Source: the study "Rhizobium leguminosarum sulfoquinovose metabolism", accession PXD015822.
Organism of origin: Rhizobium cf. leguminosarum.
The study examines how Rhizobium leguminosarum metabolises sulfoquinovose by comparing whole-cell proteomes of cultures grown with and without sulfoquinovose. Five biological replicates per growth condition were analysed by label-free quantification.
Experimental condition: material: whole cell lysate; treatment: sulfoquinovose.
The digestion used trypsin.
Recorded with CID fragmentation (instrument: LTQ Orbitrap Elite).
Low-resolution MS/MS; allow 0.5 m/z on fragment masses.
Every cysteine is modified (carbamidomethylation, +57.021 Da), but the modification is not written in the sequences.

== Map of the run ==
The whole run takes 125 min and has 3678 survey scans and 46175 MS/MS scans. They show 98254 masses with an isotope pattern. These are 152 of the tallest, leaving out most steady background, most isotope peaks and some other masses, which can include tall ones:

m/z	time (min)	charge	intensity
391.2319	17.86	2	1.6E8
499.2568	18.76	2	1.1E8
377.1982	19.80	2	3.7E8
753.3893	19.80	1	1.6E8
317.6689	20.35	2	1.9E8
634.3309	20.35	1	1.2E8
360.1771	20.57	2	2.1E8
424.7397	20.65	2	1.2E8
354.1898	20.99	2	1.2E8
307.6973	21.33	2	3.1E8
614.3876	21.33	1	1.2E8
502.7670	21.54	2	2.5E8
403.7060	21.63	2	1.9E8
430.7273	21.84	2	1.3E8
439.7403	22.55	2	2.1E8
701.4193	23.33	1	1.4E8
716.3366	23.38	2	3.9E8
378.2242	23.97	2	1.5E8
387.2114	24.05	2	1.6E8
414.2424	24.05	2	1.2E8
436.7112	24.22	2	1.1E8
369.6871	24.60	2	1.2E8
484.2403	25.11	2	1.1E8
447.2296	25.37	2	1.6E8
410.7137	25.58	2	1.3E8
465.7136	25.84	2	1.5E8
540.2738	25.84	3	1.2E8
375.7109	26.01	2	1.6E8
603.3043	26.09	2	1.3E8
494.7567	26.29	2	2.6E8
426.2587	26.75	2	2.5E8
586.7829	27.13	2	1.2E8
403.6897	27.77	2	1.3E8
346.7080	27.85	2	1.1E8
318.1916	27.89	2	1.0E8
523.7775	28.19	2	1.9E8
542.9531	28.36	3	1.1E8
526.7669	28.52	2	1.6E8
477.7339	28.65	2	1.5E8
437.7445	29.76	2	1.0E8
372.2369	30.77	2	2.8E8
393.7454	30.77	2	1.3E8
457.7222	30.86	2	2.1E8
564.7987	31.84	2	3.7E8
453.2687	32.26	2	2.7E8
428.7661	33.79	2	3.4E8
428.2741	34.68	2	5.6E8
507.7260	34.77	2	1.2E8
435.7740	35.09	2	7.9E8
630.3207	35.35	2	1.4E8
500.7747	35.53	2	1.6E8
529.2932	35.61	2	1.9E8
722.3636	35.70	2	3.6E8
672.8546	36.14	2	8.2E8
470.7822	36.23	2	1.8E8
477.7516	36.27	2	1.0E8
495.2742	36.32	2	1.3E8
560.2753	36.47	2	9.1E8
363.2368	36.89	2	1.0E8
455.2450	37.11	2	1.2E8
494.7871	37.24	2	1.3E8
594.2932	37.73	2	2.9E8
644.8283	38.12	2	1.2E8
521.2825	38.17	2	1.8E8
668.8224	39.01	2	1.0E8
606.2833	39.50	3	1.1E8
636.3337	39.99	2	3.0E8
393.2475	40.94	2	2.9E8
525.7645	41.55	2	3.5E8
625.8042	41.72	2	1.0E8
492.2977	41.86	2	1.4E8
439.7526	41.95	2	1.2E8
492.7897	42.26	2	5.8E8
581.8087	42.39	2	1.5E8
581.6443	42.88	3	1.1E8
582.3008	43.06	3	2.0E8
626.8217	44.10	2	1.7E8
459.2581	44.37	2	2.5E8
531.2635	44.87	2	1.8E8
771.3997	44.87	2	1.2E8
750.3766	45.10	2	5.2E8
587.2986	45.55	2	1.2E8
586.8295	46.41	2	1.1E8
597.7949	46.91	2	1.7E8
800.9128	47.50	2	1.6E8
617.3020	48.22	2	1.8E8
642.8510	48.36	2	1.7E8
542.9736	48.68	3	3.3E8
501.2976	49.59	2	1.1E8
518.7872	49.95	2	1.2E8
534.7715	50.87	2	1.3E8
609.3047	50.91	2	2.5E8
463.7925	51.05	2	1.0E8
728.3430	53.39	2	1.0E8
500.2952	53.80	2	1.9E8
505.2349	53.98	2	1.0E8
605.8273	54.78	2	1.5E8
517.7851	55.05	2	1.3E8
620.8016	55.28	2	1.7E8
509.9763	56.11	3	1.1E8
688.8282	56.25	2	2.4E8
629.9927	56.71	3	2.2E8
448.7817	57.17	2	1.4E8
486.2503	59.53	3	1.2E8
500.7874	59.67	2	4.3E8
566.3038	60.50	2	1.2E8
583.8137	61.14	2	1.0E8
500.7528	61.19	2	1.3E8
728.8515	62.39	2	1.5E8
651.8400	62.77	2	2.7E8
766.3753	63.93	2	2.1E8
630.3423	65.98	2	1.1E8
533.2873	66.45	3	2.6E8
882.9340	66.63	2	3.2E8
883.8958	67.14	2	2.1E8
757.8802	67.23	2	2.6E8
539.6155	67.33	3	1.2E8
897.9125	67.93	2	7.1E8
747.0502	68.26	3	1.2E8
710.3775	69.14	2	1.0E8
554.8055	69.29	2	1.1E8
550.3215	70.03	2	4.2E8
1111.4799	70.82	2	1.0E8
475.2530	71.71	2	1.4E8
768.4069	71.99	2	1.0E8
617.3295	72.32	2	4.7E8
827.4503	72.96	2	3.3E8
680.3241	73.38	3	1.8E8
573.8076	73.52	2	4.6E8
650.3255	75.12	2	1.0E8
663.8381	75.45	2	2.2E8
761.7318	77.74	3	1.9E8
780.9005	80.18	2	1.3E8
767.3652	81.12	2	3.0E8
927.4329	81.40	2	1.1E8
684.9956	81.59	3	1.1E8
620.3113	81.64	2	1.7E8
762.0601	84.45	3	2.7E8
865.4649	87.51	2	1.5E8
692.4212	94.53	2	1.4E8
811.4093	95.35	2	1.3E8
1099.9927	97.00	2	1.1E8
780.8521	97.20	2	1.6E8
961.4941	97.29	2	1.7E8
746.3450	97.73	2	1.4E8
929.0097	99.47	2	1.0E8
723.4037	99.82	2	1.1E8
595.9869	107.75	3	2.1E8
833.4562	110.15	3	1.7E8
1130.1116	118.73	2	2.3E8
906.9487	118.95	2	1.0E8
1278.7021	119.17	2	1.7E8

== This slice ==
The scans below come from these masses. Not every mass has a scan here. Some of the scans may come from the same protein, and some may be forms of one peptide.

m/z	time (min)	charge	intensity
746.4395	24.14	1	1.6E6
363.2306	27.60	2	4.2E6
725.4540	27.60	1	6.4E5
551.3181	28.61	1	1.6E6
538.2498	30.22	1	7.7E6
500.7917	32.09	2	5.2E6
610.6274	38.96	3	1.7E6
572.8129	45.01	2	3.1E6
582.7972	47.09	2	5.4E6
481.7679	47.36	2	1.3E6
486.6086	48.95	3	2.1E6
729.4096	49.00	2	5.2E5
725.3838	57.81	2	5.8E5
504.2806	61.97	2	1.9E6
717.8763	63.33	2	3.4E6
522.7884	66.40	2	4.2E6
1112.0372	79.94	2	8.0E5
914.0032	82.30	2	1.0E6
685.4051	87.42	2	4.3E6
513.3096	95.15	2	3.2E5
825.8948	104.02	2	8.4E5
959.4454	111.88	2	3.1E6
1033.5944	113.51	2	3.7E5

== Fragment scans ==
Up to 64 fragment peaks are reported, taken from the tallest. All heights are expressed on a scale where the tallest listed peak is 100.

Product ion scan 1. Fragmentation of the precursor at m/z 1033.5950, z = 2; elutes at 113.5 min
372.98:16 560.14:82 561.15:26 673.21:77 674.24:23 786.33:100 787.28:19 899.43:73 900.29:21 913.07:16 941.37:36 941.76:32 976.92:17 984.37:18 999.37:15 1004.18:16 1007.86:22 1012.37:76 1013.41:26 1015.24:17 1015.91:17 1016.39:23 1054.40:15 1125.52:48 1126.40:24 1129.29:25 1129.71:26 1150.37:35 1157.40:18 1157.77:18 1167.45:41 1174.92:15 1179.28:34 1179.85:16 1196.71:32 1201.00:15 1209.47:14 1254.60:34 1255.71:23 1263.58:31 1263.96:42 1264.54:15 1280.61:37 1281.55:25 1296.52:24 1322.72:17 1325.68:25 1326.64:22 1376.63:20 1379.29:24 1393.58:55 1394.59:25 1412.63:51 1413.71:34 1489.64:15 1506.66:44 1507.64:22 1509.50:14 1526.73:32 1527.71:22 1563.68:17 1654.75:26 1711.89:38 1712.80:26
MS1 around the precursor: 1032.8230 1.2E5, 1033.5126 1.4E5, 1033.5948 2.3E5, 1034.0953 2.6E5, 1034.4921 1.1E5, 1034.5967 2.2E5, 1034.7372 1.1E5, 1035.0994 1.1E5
Putative IDs:
  AIGLGQNSAEILLLLGLENK (85%)
  another sequence or form (15%)
Peak annotations: 372.98: y3-NH3, 560.14: y5, 561.15: y5 isotope, 673.21: y6, 674.24: y6 isotope, 786.33: y7, 787.28: y7 isotope, 899.43: y8, 900.29: y8 isotope, 913.07: y17++, 941.76: y18++, 1012.37: y9, 1013.41: y9 isotope, 1054.40: b11, 1125.52: y10, 1126.40: y10 isotope, 1167.45: b12, 1254.60: y11, 1255.71: y11 isotope, 1263.58: b13-NH3, 1280.61: b13, 1281.55: b13 isotope, 1325.68: y12, 1326.64: y12 isotope, 1376.63: b14-NH3, 1393.58: b14, 1394.59: b14 isotope, 1412.63: y13, 1413.71: y13 isotope, 1489.64: b15-NH3, 1506.66: b15, 1507.64: b15 isotope, 1526.73: y14, 1527.71: y14 isotope, 1563.68: b16, 1654.75: y15, 1711.89: y16, 1712.80: y16 isotope

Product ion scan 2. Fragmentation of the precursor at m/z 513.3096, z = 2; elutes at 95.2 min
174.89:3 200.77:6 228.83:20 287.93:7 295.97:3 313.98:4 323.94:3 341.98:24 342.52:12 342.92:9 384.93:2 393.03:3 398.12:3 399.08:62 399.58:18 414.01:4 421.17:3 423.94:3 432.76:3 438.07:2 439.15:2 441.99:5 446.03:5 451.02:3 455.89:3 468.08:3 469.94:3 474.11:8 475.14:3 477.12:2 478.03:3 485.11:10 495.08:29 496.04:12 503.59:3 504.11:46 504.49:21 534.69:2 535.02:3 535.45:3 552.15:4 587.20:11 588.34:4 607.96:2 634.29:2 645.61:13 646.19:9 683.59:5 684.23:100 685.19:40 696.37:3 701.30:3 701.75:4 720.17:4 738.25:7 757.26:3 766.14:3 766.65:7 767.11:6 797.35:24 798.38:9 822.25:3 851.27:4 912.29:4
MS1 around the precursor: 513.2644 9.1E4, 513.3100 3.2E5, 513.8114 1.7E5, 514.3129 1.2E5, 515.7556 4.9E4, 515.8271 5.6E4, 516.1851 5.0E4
Putative IDs:
  LDLPLWLR (99%)
From: Putative 4-hydroxy-4-methyl-2-oxoglutarate aldolase (A4U53_17205, A0A179BVK7, Rhizobium leguminosarum)
Peak annotations: 174.89: y1, 228.83: b2, 313.98: a3, 323.94: b3-H2O, 341.98: b3, 342.52: y5++, 399.08: y6++, 421.17: b4-H2O, 439.15: b4, 474.11: y3, 475.14: y3 isotope, 504.11: precursor-H2O++, 552.15: b5, 587.20: y4, 588.34: y4 isotope, 684.23: y5, 685.19: y5 isotope, 720.17: b6-H2O, 738.25: b6, 797.35: y6, 798.38: y6 isotope, 851.27: b7, 912.29: y7

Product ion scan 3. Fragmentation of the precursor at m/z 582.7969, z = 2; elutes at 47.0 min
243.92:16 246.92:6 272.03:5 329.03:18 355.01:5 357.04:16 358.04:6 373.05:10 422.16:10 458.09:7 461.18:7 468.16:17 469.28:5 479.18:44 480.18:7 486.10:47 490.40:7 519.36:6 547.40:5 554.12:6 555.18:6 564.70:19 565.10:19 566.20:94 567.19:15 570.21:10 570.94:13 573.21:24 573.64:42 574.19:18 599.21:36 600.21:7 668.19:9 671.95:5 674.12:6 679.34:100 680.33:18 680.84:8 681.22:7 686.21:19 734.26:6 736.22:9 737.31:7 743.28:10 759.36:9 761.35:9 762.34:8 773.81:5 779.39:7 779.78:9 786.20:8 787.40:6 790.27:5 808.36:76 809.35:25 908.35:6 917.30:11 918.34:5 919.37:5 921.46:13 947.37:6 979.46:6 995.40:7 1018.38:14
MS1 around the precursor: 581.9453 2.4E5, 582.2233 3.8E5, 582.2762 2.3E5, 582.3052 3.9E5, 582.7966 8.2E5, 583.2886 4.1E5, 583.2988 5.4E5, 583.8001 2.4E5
Putative IDs:
  AGDLEISGGFAK (99%)
From: DUF1775 domain-containing protein (HLI17_17700, A0A7Y2R664, Rhizobium laguerreae)
Peak annotations: 243.92: b3, 329.03: a4, 357.04: b4, 422.16: y4, 458.09: a5, 468.16: b5-H2O, 469.28: b5-H2O isotope, 479.18: y5, 480.18: y5 isotope, 486.10: b5, 566.20: y6, 567.19: y6 isotope, 573.64: precursor-H2O++, 599.21: b6, 600.21: b6 isotope, 668.19: b7-H2O, 679.34: y7, 680.33: y7 isotope, 686.21: b7, 743.28: b8, 790.27: y8-H2O, 808.36: y8, 809.35: y8 isotope, 921.46: y9, 947.37: b10, 1018.38: b11

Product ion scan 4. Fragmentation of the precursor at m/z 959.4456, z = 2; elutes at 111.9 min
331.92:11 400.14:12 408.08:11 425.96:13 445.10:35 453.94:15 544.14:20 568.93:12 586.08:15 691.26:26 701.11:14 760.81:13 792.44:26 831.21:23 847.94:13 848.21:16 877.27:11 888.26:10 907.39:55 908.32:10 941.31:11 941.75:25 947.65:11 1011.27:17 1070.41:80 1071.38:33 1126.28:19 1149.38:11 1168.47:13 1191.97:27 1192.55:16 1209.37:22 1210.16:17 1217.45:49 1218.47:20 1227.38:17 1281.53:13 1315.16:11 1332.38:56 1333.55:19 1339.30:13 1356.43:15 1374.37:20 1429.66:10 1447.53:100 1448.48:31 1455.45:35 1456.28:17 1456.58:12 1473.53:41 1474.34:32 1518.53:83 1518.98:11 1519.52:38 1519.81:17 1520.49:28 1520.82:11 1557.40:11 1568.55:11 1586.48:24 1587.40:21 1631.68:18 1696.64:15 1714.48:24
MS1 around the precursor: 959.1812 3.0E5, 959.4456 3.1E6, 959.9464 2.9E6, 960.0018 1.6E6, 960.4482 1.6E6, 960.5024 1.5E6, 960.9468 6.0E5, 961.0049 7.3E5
Putative IDs:
  N(deam)GNLADDFYDTFVIQGK (95%)
From: DUF1775 domain-containing protein (HLI17_17700, A0A7Y2R664, Rhizobium laguerreae)
Peak annotations: 331.92: y3, 400.14: b4, 445.10: y4, 453.94: b5-NH3, 544.14: y5, 586.08: b6, 691.26: y6, 701.11: b7, 792.44: y7, 831.21: b8-NH3, 848.21: b8, 907.39: y8, 908.32: y8 isotope, 1011.27: b9, 1070.41: y9, 1071.38: y9 isotope, 1126.28: b10, 1209.37: b11-H2O, 1217.45: y10, 1218.47: y10 isotope, 1227.38: b11, 1332.38: y11, 1333.55: y11 isotope, 1356.43: b12-H2O, 1374.37: b12, 1447.53: y12, 1448.48: y12 isotope, 1455.45: b13-H2O, 1456.28: b13-H2O isotope, 1473.53: b13, 1474.34: b13 isotope, 1518.53: y13, 1568.55: b14-H2O, 1586.48: b14, 1587.40: b14 isotope, 1631.68: y14, 1696.64: b15-H2O, 1714.48: b15

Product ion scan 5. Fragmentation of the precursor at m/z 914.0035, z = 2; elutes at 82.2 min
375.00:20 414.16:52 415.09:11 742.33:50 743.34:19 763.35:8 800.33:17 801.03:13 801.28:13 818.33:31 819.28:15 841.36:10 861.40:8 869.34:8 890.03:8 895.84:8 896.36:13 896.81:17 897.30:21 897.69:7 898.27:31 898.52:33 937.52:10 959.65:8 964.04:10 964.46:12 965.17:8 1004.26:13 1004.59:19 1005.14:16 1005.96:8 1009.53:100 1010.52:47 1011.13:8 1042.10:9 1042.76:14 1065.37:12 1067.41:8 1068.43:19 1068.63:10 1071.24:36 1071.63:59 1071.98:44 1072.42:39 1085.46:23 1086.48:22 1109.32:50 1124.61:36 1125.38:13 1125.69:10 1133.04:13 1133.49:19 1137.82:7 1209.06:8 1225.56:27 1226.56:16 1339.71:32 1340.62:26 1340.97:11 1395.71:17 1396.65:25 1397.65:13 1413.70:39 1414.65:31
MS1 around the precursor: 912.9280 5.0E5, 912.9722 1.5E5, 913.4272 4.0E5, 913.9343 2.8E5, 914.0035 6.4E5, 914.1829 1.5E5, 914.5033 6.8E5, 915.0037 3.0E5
Putative IDs:
  INFLNTDPAVSQIPAVK (99%)
From: ABC transporter substrate-binding protein (CUJ84_pRLN1000980, A0A2K9ZDX0, Rhizobium leguminosarum)
Peak annotations: 375.00: b3, 414.16: y4, 415.09: y4 isotope, 742.33: y7, 743.34: y7 isotope, 800.33: b7-H2O, 818.33: b7, 819.28: b7 isotope, 841.36: y8, 897.30: b8-H2O, 1009.53: y10, 1010.52: y10 isotope, 1067.41: b10-H2O, 1068.43: b10-NH3, 1085.46: b10, 1124.61: y11, 1225.56: y12, 1226.56: y12 isotope, 1339.71: y13, 1340.62: y13 isotope, 1395.71: b13-H2O, 1396.65: b13-NH3, 1397.65: b13-NH3 isotope, 1413.70: b13, 1414.65: b13 isotope

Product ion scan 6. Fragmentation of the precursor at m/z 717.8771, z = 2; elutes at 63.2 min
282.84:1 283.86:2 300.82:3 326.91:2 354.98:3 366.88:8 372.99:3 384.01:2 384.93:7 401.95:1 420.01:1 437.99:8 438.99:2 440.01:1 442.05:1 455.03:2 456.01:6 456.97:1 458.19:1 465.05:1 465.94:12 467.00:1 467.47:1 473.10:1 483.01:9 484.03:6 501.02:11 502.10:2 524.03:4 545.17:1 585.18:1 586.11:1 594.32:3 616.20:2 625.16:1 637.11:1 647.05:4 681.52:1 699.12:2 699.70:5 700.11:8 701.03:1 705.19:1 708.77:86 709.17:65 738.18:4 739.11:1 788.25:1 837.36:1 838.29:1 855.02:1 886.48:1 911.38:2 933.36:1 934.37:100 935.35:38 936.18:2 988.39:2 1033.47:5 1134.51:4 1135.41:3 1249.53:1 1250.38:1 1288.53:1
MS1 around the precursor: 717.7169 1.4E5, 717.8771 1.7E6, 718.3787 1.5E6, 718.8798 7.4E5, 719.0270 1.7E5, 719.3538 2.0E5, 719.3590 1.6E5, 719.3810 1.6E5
Putative IDs:
  QGDTVPVTLTFEK (99%)
From: DUF1775 domain-containing protein (HLI17_17700, A0A7Y2R664, Rhizobium laguerreae)
Peak annotations: 300.82: b3, 384.93: b4-NH3, 483.01: b5-H2O, 501.02: b5, 502.10: b5 isotope, 524.03: y4, 708.77: precursor-H2O++, 738.18: y6, 739.11: y6 isotope, 934.37: y8, 935.35: y8 isotope, 1033.47: y9, 1134.51: y10, 1135.41: y10 isotope

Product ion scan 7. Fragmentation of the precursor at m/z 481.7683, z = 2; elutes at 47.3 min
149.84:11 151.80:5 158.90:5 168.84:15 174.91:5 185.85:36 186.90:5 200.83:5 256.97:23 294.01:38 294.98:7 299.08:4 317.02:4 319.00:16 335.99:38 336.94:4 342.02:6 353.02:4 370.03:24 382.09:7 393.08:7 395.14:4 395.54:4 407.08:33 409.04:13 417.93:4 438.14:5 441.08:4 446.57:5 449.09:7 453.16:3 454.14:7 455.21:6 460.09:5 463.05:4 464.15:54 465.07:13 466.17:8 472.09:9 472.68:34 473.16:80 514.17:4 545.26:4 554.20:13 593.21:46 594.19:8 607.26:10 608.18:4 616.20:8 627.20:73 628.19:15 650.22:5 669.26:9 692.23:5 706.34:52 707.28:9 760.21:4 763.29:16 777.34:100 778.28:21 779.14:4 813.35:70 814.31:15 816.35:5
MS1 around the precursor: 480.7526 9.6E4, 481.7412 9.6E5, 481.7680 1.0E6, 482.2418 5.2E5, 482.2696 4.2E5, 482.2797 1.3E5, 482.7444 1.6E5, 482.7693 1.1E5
Putative IDs:
  GQALIADFK (99%)
From: ABC transporter substrate-binding protein (CUJ84_pRLN1000980, A0A2K9ZDX0, Rhizobium leguminosarum)
Peak annotations: 168.84: b2-NH3, 185.85: b2, 256.97: b3, 294.01: y2, 342.02: a4, 353.02: b4-NH3, 370.03: b4, 409.04: y3, 453.16: y8++, 463.05: y4-NH3, 472.68: precursor-H2O++, 554.20: b6, 593.21: y5, 594.19: y5 isotope, 669.26: b7, 706.34: y6, 707.28: y6 isotope, 760.21: y7-NH3, 777.34: y7, 778.28: y7 isotope, 816.35: b8

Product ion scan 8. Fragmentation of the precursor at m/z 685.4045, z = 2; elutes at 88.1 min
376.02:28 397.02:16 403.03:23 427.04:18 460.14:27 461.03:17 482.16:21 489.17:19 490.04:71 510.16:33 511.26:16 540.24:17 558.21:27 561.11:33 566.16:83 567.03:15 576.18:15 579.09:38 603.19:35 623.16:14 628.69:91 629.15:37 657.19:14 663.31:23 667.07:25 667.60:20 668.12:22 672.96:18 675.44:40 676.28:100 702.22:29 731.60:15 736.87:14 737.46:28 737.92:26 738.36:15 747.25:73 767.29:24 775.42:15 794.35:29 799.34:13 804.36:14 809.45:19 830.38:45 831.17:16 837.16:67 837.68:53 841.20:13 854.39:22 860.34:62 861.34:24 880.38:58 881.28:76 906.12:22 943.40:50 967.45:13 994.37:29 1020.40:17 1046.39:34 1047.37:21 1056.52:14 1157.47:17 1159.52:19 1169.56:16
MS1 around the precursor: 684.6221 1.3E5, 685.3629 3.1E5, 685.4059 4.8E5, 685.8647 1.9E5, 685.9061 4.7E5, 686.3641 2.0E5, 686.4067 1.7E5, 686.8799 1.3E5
Putative IDs:
  VDLVLQVLSAQGK (99%)
From: DUF1775 domain-containing protein (HLI17_17700, A0A7Y2R664, Rhizobium laguerreae)
Peak annotations: 403.03: y4, 427.04: b4, 490.04: y5, 540.24: b5, 603.19: y6, 676.28: precursor-H2O++, 702.22: y7, 767.29: b7, 830.38: y8, 880.38: b8, 943.40: y9, 967.45: b9, 1020.40: b10-H2O

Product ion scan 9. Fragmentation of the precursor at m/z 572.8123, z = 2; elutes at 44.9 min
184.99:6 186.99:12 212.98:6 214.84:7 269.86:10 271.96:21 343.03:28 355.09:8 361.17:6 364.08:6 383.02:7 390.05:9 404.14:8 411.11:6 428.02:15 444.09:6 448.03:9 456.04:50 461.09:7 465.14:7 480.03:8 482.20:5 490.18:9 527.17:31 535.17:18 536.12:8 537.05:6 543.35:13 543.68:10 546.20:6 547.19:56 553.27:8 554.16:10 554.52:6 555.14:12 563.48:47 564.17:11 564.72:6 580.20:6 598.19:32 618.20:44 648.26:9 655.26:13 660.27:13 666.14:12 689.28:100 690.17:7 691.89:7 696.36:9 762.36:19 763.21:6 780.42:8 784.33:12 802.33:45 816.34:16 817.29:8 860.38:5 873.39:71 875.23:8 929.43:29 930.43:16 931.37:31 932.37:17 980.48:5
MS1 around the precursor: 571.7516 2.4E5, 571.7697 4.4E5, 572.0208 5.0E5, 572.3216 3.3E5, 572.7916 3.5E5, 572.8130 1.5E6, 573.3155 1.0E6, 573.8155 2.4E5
Putative IDs:
  DGVAIAAGETIK (99%)
From: DUF1775 domain-containing protein (HLI17_17700, A0A7Y2R664, Rhizobium laguerreae)
Peak annotations: 271.96: b3, 343.03: b4, 361.17: y3, 456.04: b5, 490.18: y4, 527.17: b6, 547.19: y5, 563.48: precursor-H2O++, 580.20: b7-H2O, 598.19: b7, 618.20: y6, 655.26: b8, 689.28: y7, 690.17: y7 isotope, 784.33: b9 or y8-H2O, 802.33: y8, 873.39: y9, 980.48: b11-H2O

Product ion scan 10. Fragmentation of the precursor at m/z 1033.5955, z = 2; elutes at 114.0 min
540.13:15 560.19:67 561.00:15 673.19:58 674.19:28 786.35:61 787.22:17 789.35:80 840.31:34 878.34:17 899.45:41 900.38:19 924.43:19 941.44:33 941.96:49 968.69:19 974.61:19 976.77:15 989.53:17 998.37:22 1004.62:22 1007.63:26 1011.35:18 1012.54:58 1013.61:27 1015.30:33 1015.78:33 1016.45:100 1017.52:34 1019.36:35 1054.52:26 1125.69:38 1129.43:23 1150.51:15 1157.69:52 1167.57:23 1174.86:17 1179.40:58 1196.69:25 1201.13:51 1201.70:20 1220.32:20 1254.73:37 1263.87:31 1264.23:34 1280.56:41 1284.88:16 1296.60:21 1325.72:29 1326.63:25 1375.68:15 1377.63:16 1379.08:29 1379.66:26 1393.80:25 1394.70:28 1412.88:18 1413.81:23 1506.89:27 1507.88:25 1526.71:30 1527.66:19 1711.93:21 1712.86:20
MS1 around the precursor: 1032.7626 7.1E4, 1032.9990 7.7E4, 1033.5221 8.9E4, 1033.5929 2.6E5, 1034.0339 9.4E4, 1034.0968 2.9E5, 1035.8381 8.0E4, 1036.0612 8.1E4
Putative IDs:
  AIGLGQNSAEILLLLGLENK (45%)
  AIGLGQNSAEILLLLGLQDK (40%)
Peak annotations under the best match: 540.13: b6, 560.19: y5, 561.00: y5 isotope, 673.19: y6, 674.19: y6 isotope, 786.35: y7, 787.22: y7 isotope, 899.45: y8, 900.38: y8 isotope, 924.43: b10-NH3, 941.96: y18++, 1012.54: y9, 1013.61: y9 isotope, 1054.52: b11, 1125.69: y10, 1150.51: b12-NH3, 1167.57: b12, 1254.73: y11, 1280.56: b13, 1325.72: y12, 1326.63: y12 isotope, 1375.68: b14-H2O, 1393.80: b14, 1394.70: y13-H2O, 1412.88: y13, 1506.89: b15, 1507.88: b15 isotope, 1526.71: y14, 1527.66: y14 isotope, 1711.93: y16, 1712.86: y16 isotope

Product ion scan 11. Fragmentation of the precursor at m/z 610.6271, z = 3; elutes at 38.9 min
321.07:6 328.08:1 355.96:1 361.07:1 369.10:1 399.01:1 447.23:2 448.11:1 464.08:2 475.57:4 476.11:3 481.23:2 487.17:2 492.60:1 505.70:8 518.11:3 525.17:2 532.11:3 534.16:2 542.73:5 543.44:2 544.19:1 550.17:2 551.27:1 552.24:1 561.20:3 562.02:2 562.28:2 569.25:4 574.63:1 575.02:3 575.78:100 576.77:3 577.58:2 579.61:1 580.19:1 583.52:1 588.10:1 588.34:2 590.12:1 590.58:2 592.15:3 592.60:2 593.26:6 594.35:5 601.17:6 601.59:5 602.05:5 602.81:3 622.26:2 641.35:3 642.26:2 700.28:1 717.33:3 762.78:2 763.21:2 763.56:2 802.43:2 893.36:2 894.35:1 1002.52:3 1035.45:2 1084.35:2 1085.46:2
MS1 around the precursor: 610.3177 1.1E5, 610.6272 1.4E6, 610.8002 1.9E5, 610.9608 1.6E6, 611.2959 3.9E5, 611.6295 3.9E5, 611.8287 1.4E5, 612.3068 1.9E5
Putative IDs: unknown

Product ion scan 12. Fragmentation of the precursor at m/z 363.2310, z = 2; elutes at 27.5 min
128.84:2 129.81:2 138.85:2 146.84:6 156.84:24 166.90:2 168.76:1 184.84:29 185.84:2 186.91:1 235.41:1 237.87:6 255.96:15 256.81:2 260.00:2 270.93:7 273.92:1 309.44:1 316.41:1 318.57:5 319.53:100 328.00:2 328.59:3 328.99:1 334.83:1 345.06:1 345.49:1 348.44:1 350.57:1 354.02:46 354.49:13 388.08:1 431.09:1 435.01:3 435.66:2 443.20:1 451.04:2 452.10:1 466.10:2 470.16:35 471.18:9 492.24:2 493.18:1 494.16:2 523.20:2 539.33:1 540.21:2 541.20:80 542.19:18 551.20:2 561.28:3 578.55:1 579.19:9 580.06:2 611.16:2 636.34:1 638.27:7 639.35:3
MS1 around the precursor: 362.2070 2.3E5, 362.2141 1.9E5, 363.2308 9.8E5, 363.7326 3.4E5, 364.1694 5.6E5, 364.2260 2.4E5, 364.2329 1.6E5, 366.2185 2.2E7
Putative IDs:
  SPAPLLK (85%)
  another sequence or form (15%)
From: DUF1775 domain-containing protein (HLI17_17700, A0A7Y2R664, Rhizobium laguerreae)
Peak annotations: 146.84: y1, 156.84: a2, 184.84: b2, 237.87: b3-H2O, 255.96: b3, 319.53: y6++, 354.02: precursor-H2O++, 470.16: y4, 471.18: y4 isotope, 541.20: y5, 542.19: y5 isotope, 561.28: b6-H2O, 579.19: b6, 580.06: b6 isotope, 638.27: y6, 639.35: y6 isotope

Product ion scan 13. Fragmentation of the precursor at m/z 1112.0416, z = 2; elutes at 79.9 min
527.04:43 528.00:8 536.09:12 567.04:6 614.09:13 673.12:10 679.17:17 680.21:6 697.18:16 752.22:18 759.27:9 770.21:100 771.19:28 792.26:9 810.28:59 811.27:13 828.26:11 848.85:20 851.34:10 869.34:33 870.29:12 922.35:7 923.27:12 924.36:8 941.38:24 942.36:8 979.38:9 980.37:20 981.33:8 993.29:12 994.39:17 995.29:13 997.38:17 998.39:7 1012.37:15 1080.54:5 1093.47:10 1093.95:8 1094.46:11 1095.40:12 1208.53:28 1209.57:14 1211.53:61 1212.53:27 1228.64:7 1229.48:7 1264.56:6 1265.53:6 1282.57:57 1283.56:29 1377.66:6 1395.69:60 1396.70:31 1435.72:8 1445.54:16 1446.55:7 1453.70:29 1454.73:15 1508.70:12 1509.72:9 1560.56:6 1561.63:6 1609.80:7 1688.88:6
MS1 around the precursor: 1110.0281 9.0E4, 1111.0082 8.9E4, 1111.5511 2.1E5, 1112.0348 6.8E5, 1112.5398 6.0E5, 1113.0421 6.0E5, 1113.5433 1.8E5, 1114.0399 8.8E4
Putative IDs:
  (pyro)-QATQDSTILATLQVPHGCDGK (99%)
From: DUF1775 domain-containing protein (HLI17_17700, A0A7Y2R664, Rhizobium laguerreae)
Peak annotations: 527.04: b5, 528.00: b5 isotope, 536.09: y5, 614.09: b6, 673.12: y6, 697.18: b7-H2O, 752.22: y7-H2O, 770.21: y7, 771.19: y7 isotope, 810.28: b8-H2O, 828.26: b8, 848.85: y16++, 851.34: y8-H2O, 869.34: y8, 870.29: y8 isotope, 941.38: b9, 942.36: b9 isotope, 979.38: y9-H2O, 980.37: y9-NH3, 981.33: y9-NH3 isotope, 994.39: b10-H2O, 995.29: b10-H2O isotope, 997.38: y9, 998.39: y9 isotope, 1012.37: b10, 1093.47: y10-NH3, 1095.40: b11-H2O, 1208.53: b12-H2O, 1211.53: y11, 1212.53: y11 isotope, 1264.56: y12-H2O, 1265.53: y12-NH3, 1282.57: y12, 1283.56: y12 isotope, 1377.66: y13-H2O, 1395.69: y13, 1396.70: y13 isotope, 1435.72: b14-H2O, 1453.70: b14, 1454.73: b14 isotope, 1508.70: y14, 1509.72: y14 isotope, 1609.80: y15

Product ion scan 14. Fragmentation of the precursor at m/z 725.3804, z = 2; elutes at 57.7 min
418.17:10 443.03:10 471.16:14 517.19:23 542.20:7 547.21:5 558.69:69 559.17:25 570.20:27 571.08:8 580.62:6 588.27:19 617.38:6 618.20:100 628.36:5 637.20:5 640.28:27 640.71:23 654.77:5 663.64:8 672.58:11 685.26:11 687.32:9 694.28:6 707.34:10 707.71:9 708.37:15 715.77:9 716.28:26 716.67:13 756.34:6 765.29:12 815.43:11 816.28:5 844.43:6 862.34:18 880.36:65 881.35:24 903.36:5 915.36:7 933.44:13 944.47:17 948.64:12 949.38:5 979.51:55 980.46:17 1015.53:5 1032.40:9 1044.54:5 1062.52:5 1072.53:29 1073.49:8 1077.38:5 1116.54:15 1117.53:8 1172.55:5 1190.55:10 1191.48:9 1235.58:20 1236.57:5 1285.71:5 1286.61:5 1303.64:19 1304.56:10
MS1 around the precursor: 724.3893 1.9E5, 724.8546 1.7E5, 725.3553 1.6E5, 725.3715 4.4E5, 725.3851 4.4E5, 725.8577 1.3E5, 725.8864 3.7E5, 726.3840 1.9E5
Putative IDs:
  TIYGAEQVAEQLK (99%)
From: a variant or close relative of ABC transporter substrate-binding protein (CUJ84_pRLN1000980, A0A2K9ZDX0, Rhizobium leguminosarum)
Peak annotations: 517.19: y4, 588.27: y5, 617.38: b6-H2O, 618.20: y11++, 687.32: y6, 716.28: precursor-H2O++, 815.43: y7, 816.28: y7 isotope, 844.43: b8-H2O, 862.34: b8, 915.36: b9-H2O, 933.44: b9, 944.47: y8, 1015.53: y9, 1044.54: b10-H2O, 1062.52: b10, 1072.53: y10, 1073.49: y10 isotope, 1172.55: b11-H2O, 1190.55: b11, 1191.48: b11 isotope, 1235.58: y11, 1236.57: y11 isotope, 1285.71: b12-H2O, 1303.64: b12, 1304.56: b12 isotope

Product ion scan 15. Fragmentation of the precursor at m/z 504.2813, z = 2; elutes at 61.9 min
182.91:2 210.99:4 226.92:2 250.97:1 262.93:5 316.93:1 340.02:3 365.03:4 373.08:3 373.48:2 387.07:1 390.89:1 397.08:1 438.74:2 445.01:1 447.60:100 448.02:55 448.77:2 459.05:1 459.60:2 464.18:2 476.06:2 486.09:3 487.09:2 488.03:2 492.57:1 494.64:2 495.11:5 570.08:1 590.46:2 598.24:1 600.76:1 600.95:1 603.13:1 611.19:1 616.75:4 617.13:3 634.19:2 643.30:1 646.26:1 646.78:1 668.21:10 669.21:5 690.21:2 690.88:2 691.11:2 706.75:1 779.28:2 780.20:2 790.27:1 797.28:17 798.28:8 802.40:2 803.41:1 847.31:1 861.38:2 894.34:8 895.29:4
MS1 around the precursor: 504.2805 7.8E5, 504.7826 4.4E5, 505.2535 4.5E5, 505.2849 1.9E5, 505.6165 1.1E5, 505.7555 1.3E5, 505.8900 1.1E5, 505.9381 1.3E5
Putative IDs:
  LPEGFVFAK (99%)
From: DUF1775 domain-containing protein (HLI17_17700, A0A7Y2R664, Rhizobium laguerreae)
Peak annotations: 182.91: a2, 210.99: b2, 340.02: b3, 365.03: y3, 447.60: y8++, 495.11: precursor-H2O++, 668.21: y6, 669.21: y6 isotope, 779.28: y7-H2O, 797.28: y7, 798.28: y7 isotope, 861.38: b8, 894.34: y8, 895.29: y8 isotope

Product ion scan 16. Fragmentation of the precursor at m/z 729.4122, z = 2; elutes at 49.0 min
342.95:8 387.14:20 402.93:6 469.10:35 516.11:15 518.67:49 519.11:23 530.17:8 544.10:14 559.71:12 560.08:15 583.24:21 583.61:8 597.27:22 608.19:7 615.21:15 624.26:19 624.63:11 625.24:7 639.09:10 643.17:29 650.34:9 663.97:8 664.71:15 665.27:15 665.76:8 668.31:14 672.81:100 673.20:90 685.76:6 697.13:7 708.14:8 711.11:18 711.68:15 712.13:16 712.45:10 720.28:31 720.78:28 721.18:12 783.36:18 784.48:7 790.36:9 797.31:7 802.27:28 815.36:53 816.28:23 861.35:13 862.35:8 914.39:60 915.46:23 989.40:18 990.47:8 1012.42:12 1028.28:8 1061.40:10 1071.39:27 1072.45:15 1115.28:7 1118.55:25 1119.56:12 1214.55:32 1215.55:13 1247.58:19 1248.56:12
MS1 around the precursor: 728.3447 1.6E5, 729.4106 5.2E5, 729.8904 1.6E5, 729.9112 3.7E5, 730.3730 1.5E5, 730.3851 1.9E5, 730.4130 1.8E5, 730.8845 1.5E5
Compared with scan 15, the neutral mass is about 450.26 Da heavier. Shared peaks include that scan's b8. Shifted by that mass, divided by the ion's charge: that scan's b3 to 790.36 (b7 here), y3 to 815.36 (y7 here), y6 to 1118.55 (y10 here), y7 to 1247.58 (y11 here), y8++ to 672.81 (y12++ here).
Putative IDs:
  LPEGFVFAKPQPK (99%)
From: DUF1775 domain-containing protein (HLI17_17700, A0A7Y2R664, Rhizobium laguerreae)
Peak annotations: 469.10: y4, 516.11: a5, 544.10: b5, 559.71: y10++, 597.27: y5, 615.21: a6 or y11-H2O++, 624.26: y11++, 643.17: b6, 663.97: y12-H2O++, 668.31: y6, 672.81: y12++, 720.28: precursor-H2O++, 790.36: b7, 797.31: y7-H2O, 815.36: y7, 816.28: y7 isotope, 861.35: b8, 862.35: b8 isotope, 914.39: y8, 915.46: y8 isotope, 989.40: b9, 990.47: b9 isotope, 1061.40: y9, 1118.55: y10, 1119.56: y10 isotope, 1214.55: b11, 1215.55: b11 isotope, 1247.58: y11, 1248.56: y11 isotope

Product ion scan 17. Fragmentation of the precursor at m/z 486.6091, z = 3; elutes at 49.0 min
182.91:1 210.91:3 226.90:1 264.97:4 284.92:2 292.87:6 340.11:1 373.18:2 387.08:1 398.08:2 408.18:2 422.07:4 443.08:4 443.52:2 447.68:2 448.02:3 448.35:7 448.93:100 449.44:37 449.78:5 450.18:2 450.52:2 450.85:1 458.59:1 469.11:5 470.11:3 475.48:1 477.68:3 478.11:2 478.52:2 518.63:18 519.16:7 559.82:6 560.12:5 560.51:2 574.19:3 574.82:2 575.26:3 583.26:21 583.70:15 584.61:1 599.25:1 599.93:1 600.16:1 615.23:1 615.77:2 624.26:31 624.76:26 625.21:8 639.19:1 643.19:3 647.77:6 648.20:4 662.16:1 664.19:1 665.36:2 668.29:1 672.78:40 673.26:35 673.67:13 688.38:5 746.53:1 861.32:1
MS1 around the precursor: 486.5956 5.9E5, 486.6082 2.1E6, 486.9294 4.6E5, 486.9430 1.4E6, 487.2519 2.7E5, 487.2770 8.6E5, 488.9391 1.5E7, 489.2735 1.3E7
Same neutral mass as scan 16, in a different charge state and at about the same time. Shared peaks include that scan's b6, y10++, y11++ and y12++.
Putative IDs:
  LPEGFVFAKPQPK (98%)
From: DUF1775 domain-containing protein (HLI17_17700, A0A7Y2R664, Rhizobium laguerreae)
Peak annotations: 408.18: y7++, 448.93: y12+++, 559.82: y10++, 624.26: y11++, 643.19: b6, 672.78: y12++

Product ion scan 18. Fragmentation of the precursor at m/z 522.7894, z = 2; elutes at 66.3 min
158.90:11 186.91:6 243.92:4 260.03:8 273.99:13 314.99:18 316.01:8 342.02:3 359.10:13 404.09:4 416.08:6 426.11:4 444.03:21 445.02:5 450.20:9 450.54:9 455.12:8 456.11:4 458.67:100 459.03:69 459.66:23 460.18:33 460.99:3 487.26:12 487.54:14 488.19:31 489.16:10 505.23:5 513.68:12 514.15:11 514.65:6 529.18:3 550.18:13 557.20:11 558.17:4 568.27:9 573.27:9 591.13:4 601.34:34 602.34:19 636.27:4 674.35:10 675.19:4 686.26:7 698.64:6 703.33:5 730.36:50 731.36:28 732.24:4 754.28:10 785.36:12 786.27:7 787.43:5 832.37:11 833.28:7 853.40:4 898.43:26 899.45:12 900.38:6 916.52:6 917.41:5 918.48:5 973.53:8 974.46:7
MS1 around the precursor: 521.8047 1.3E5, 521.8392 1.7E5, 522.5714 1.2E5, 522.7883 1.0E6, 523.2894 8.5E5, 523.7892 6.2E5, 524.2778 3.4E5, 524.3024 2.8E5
Putative IDs:
  AGWELEVIK (99%)
From: DUF1775 domain-containing protein (HLI17_17700, A0A7Y2R664, Rhizobium laguerreae)
Peak annotations: 158.90: W immonium, 260.03: y2, 314.99: b3, 359.10: y3, 416.08: a4, 426.11: b4-H2O, 444.03: b4, 445.02: b4 isotope, 458.67: y7++, 487.26: y8++, 488.19: y4, 489.16: y4 isotope, 513.68: precursor-H2O++, 529.18: a5, 557.20: b5, 558.17: b5 isotope, 601.34: y5, 686.26: b6, 730.36: y6, 731.36: y6 isotope, 785.36: b7, 786.27: b7 isotope, 898.43: b8, 916.52: y7, 973.53: y8

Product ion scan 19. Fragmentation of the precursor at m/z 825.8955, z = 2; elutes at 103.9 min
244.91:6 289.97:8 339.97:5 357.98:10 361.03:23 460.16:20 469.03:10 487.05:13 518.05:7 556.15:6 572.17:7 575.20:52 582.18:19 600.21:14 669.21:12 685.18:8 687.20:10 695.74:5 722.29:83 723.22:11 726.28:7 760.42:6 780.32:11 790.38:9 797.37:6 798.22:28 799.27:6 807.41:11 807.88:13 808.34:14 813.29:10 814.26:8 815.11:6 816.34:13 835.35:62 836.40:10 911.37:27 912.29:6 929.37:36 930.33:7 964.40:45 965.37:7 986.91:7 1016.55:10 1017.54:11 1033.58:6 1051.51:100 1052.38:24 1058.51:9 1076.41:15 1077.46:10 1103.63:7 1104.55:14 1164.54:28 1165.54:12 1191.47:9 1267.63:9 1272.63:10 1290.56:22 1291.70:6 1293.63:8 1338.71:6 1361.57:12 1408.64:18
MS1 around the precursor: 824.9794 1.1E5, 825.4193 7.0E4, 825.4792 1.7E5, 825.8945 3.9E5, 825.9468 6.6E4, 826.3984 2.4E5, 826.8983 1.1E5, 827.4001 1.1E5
Putative IDs:
  EIDELSEIFDVADR (99%)
From: ABC transporter substrate-binding protein (CUJ84_pRLN1000980, A0A2K9ZDX0, Rhizobium leguminosarum)
Peak annotations: 289.97: y2, 339.97: b3-H2O, 357.98: b3, 361.03: y3, 460.16: y4, 469.03: b4-H2O, 487.05: b4, 572.17: a5, 575.20: y5, 582.18: b5-H2O, 600.21: b5, 669.21: b6-H2O, 687.20: b6, 695.74: y12-H2O++, 722.29: y6, 723.22: y6 isotope, 798.22: b7-H2O, 816.34: b7, 835.35: y7, 836.40: y7 isotope, 911.37: b8-H2O, 912.29: b8-H2O isotope, 929.37: b8, 930.33: b8 isotope, 964.40: y8, 965.37: y8 isotope, 1051.51: y9, 1052.38: y9 isotope, 1058.51: b9-H2O, 1076.41: b9, 1077.46: b9 isotope, 1164.54: y10, 1165.54: y10 isotope, 1191.47: b10, 1290.56: b11, 1291.70: b11 isotope, 1293.63: y11, 1361.57: b12, 1408.64: y12

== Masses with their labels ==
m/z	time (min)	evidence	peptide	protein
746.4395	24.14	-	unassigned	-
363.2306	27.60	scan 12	SPAPLLK	DUF1775 domain-containing protein (A0A7Y2R664)
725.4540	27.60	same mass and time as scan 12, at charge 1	SPAPLLK	DUF1775 domain-containing protein (A0A7Y2R664)
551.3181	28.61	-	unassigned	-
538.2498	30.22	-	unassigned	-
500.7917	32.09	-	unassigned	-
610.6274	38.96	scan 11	unassigned	-
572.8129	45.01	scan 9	DGVAIAAGETIK	DUF1775 domain-containing protein (A0A7Y2R664)
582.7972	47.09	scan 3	AGDLEISGGFAK	DUF1775 domain-containing protein (A0A7Y2R664)
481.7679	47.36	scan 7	GQALIADFK	ABC transporter substrate-binding protein (A0A2K9ZDX0)
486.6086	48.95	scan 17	LPEGFVFAKPQPK	DUF1775 domain-containing protein (A0A7Y2R664)
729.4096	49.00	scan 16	LPEGFVFAKPQPK	DUF1775 domain-containing protein (A0A7Y2R664)
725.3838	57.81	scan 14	TIYGAEQVAEQLK	a variant or close relative of ABC transporter substrate-binding protein (A0A2K9ZDX0)
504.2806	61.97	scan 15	LPEGFVFAK	DUF1775 domain-containing protein (A0A7Y2R664)
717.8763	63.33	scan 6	QGDTVPVTLTFEK	DUF1775 domain-containing protein (A0A7Y2R664)
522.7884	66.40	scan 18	AGWELEVIK	DUF1775 domain-containing protein (A0A7Y2R664)
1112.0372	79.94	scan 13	(pyro)-QATQDSTILATLQVPHGCDGK	DUF1775 domain-containing protein (A0A7Y2R664)
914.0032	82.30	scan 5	INFLNTDPAVSQIPAVK	ABC transporter substrate-binding protein (A0A2K9ZDX0)
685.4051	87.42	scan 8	VDLVLQVLSAQGK	DUF1775 domain-containing protein (A0A7Y2R664)
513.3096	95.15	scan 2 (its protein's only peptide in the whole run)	LDLPLWLR	Putative 4-hydroxy-4-methyl-2-oxoglutarate aldolase (A0A179BVK7) (rests on one peptide)
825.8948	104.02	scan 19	EIDELSEIFDVADR	ABC transporter substrate-binding protein (A0A2K9ZDX0)
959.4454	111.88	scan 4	N(deam)GNLADDFYDTFVIQGK	DUF1775 domain-containing protein (A0A7Y2R664)
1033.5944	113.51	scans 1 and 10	AIGLGQNSAEILLLLGLENK	-

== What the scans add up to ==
- Scans 3, 4, 6, 8, 9, 12, 13, 15, 16, 17 and 18: 10 peptides of DUF1775 domain-containing protein (HLI17_17700, A0A7Y2R664, Rhizobium laguerreae). These scans cover residues 39-59, 68-89, 114-130, 170-176, 218-229, 284-295, 314-326 and 330-342 of its 342 residues.
- Scans 5, 7, 14 and 19: 4 peptides of ABC transporter substrate-binding protein (CUJ84_pRLN1000980, A0A2K9ZDX0, Rhizobium leguminosarum) or of its close relatives.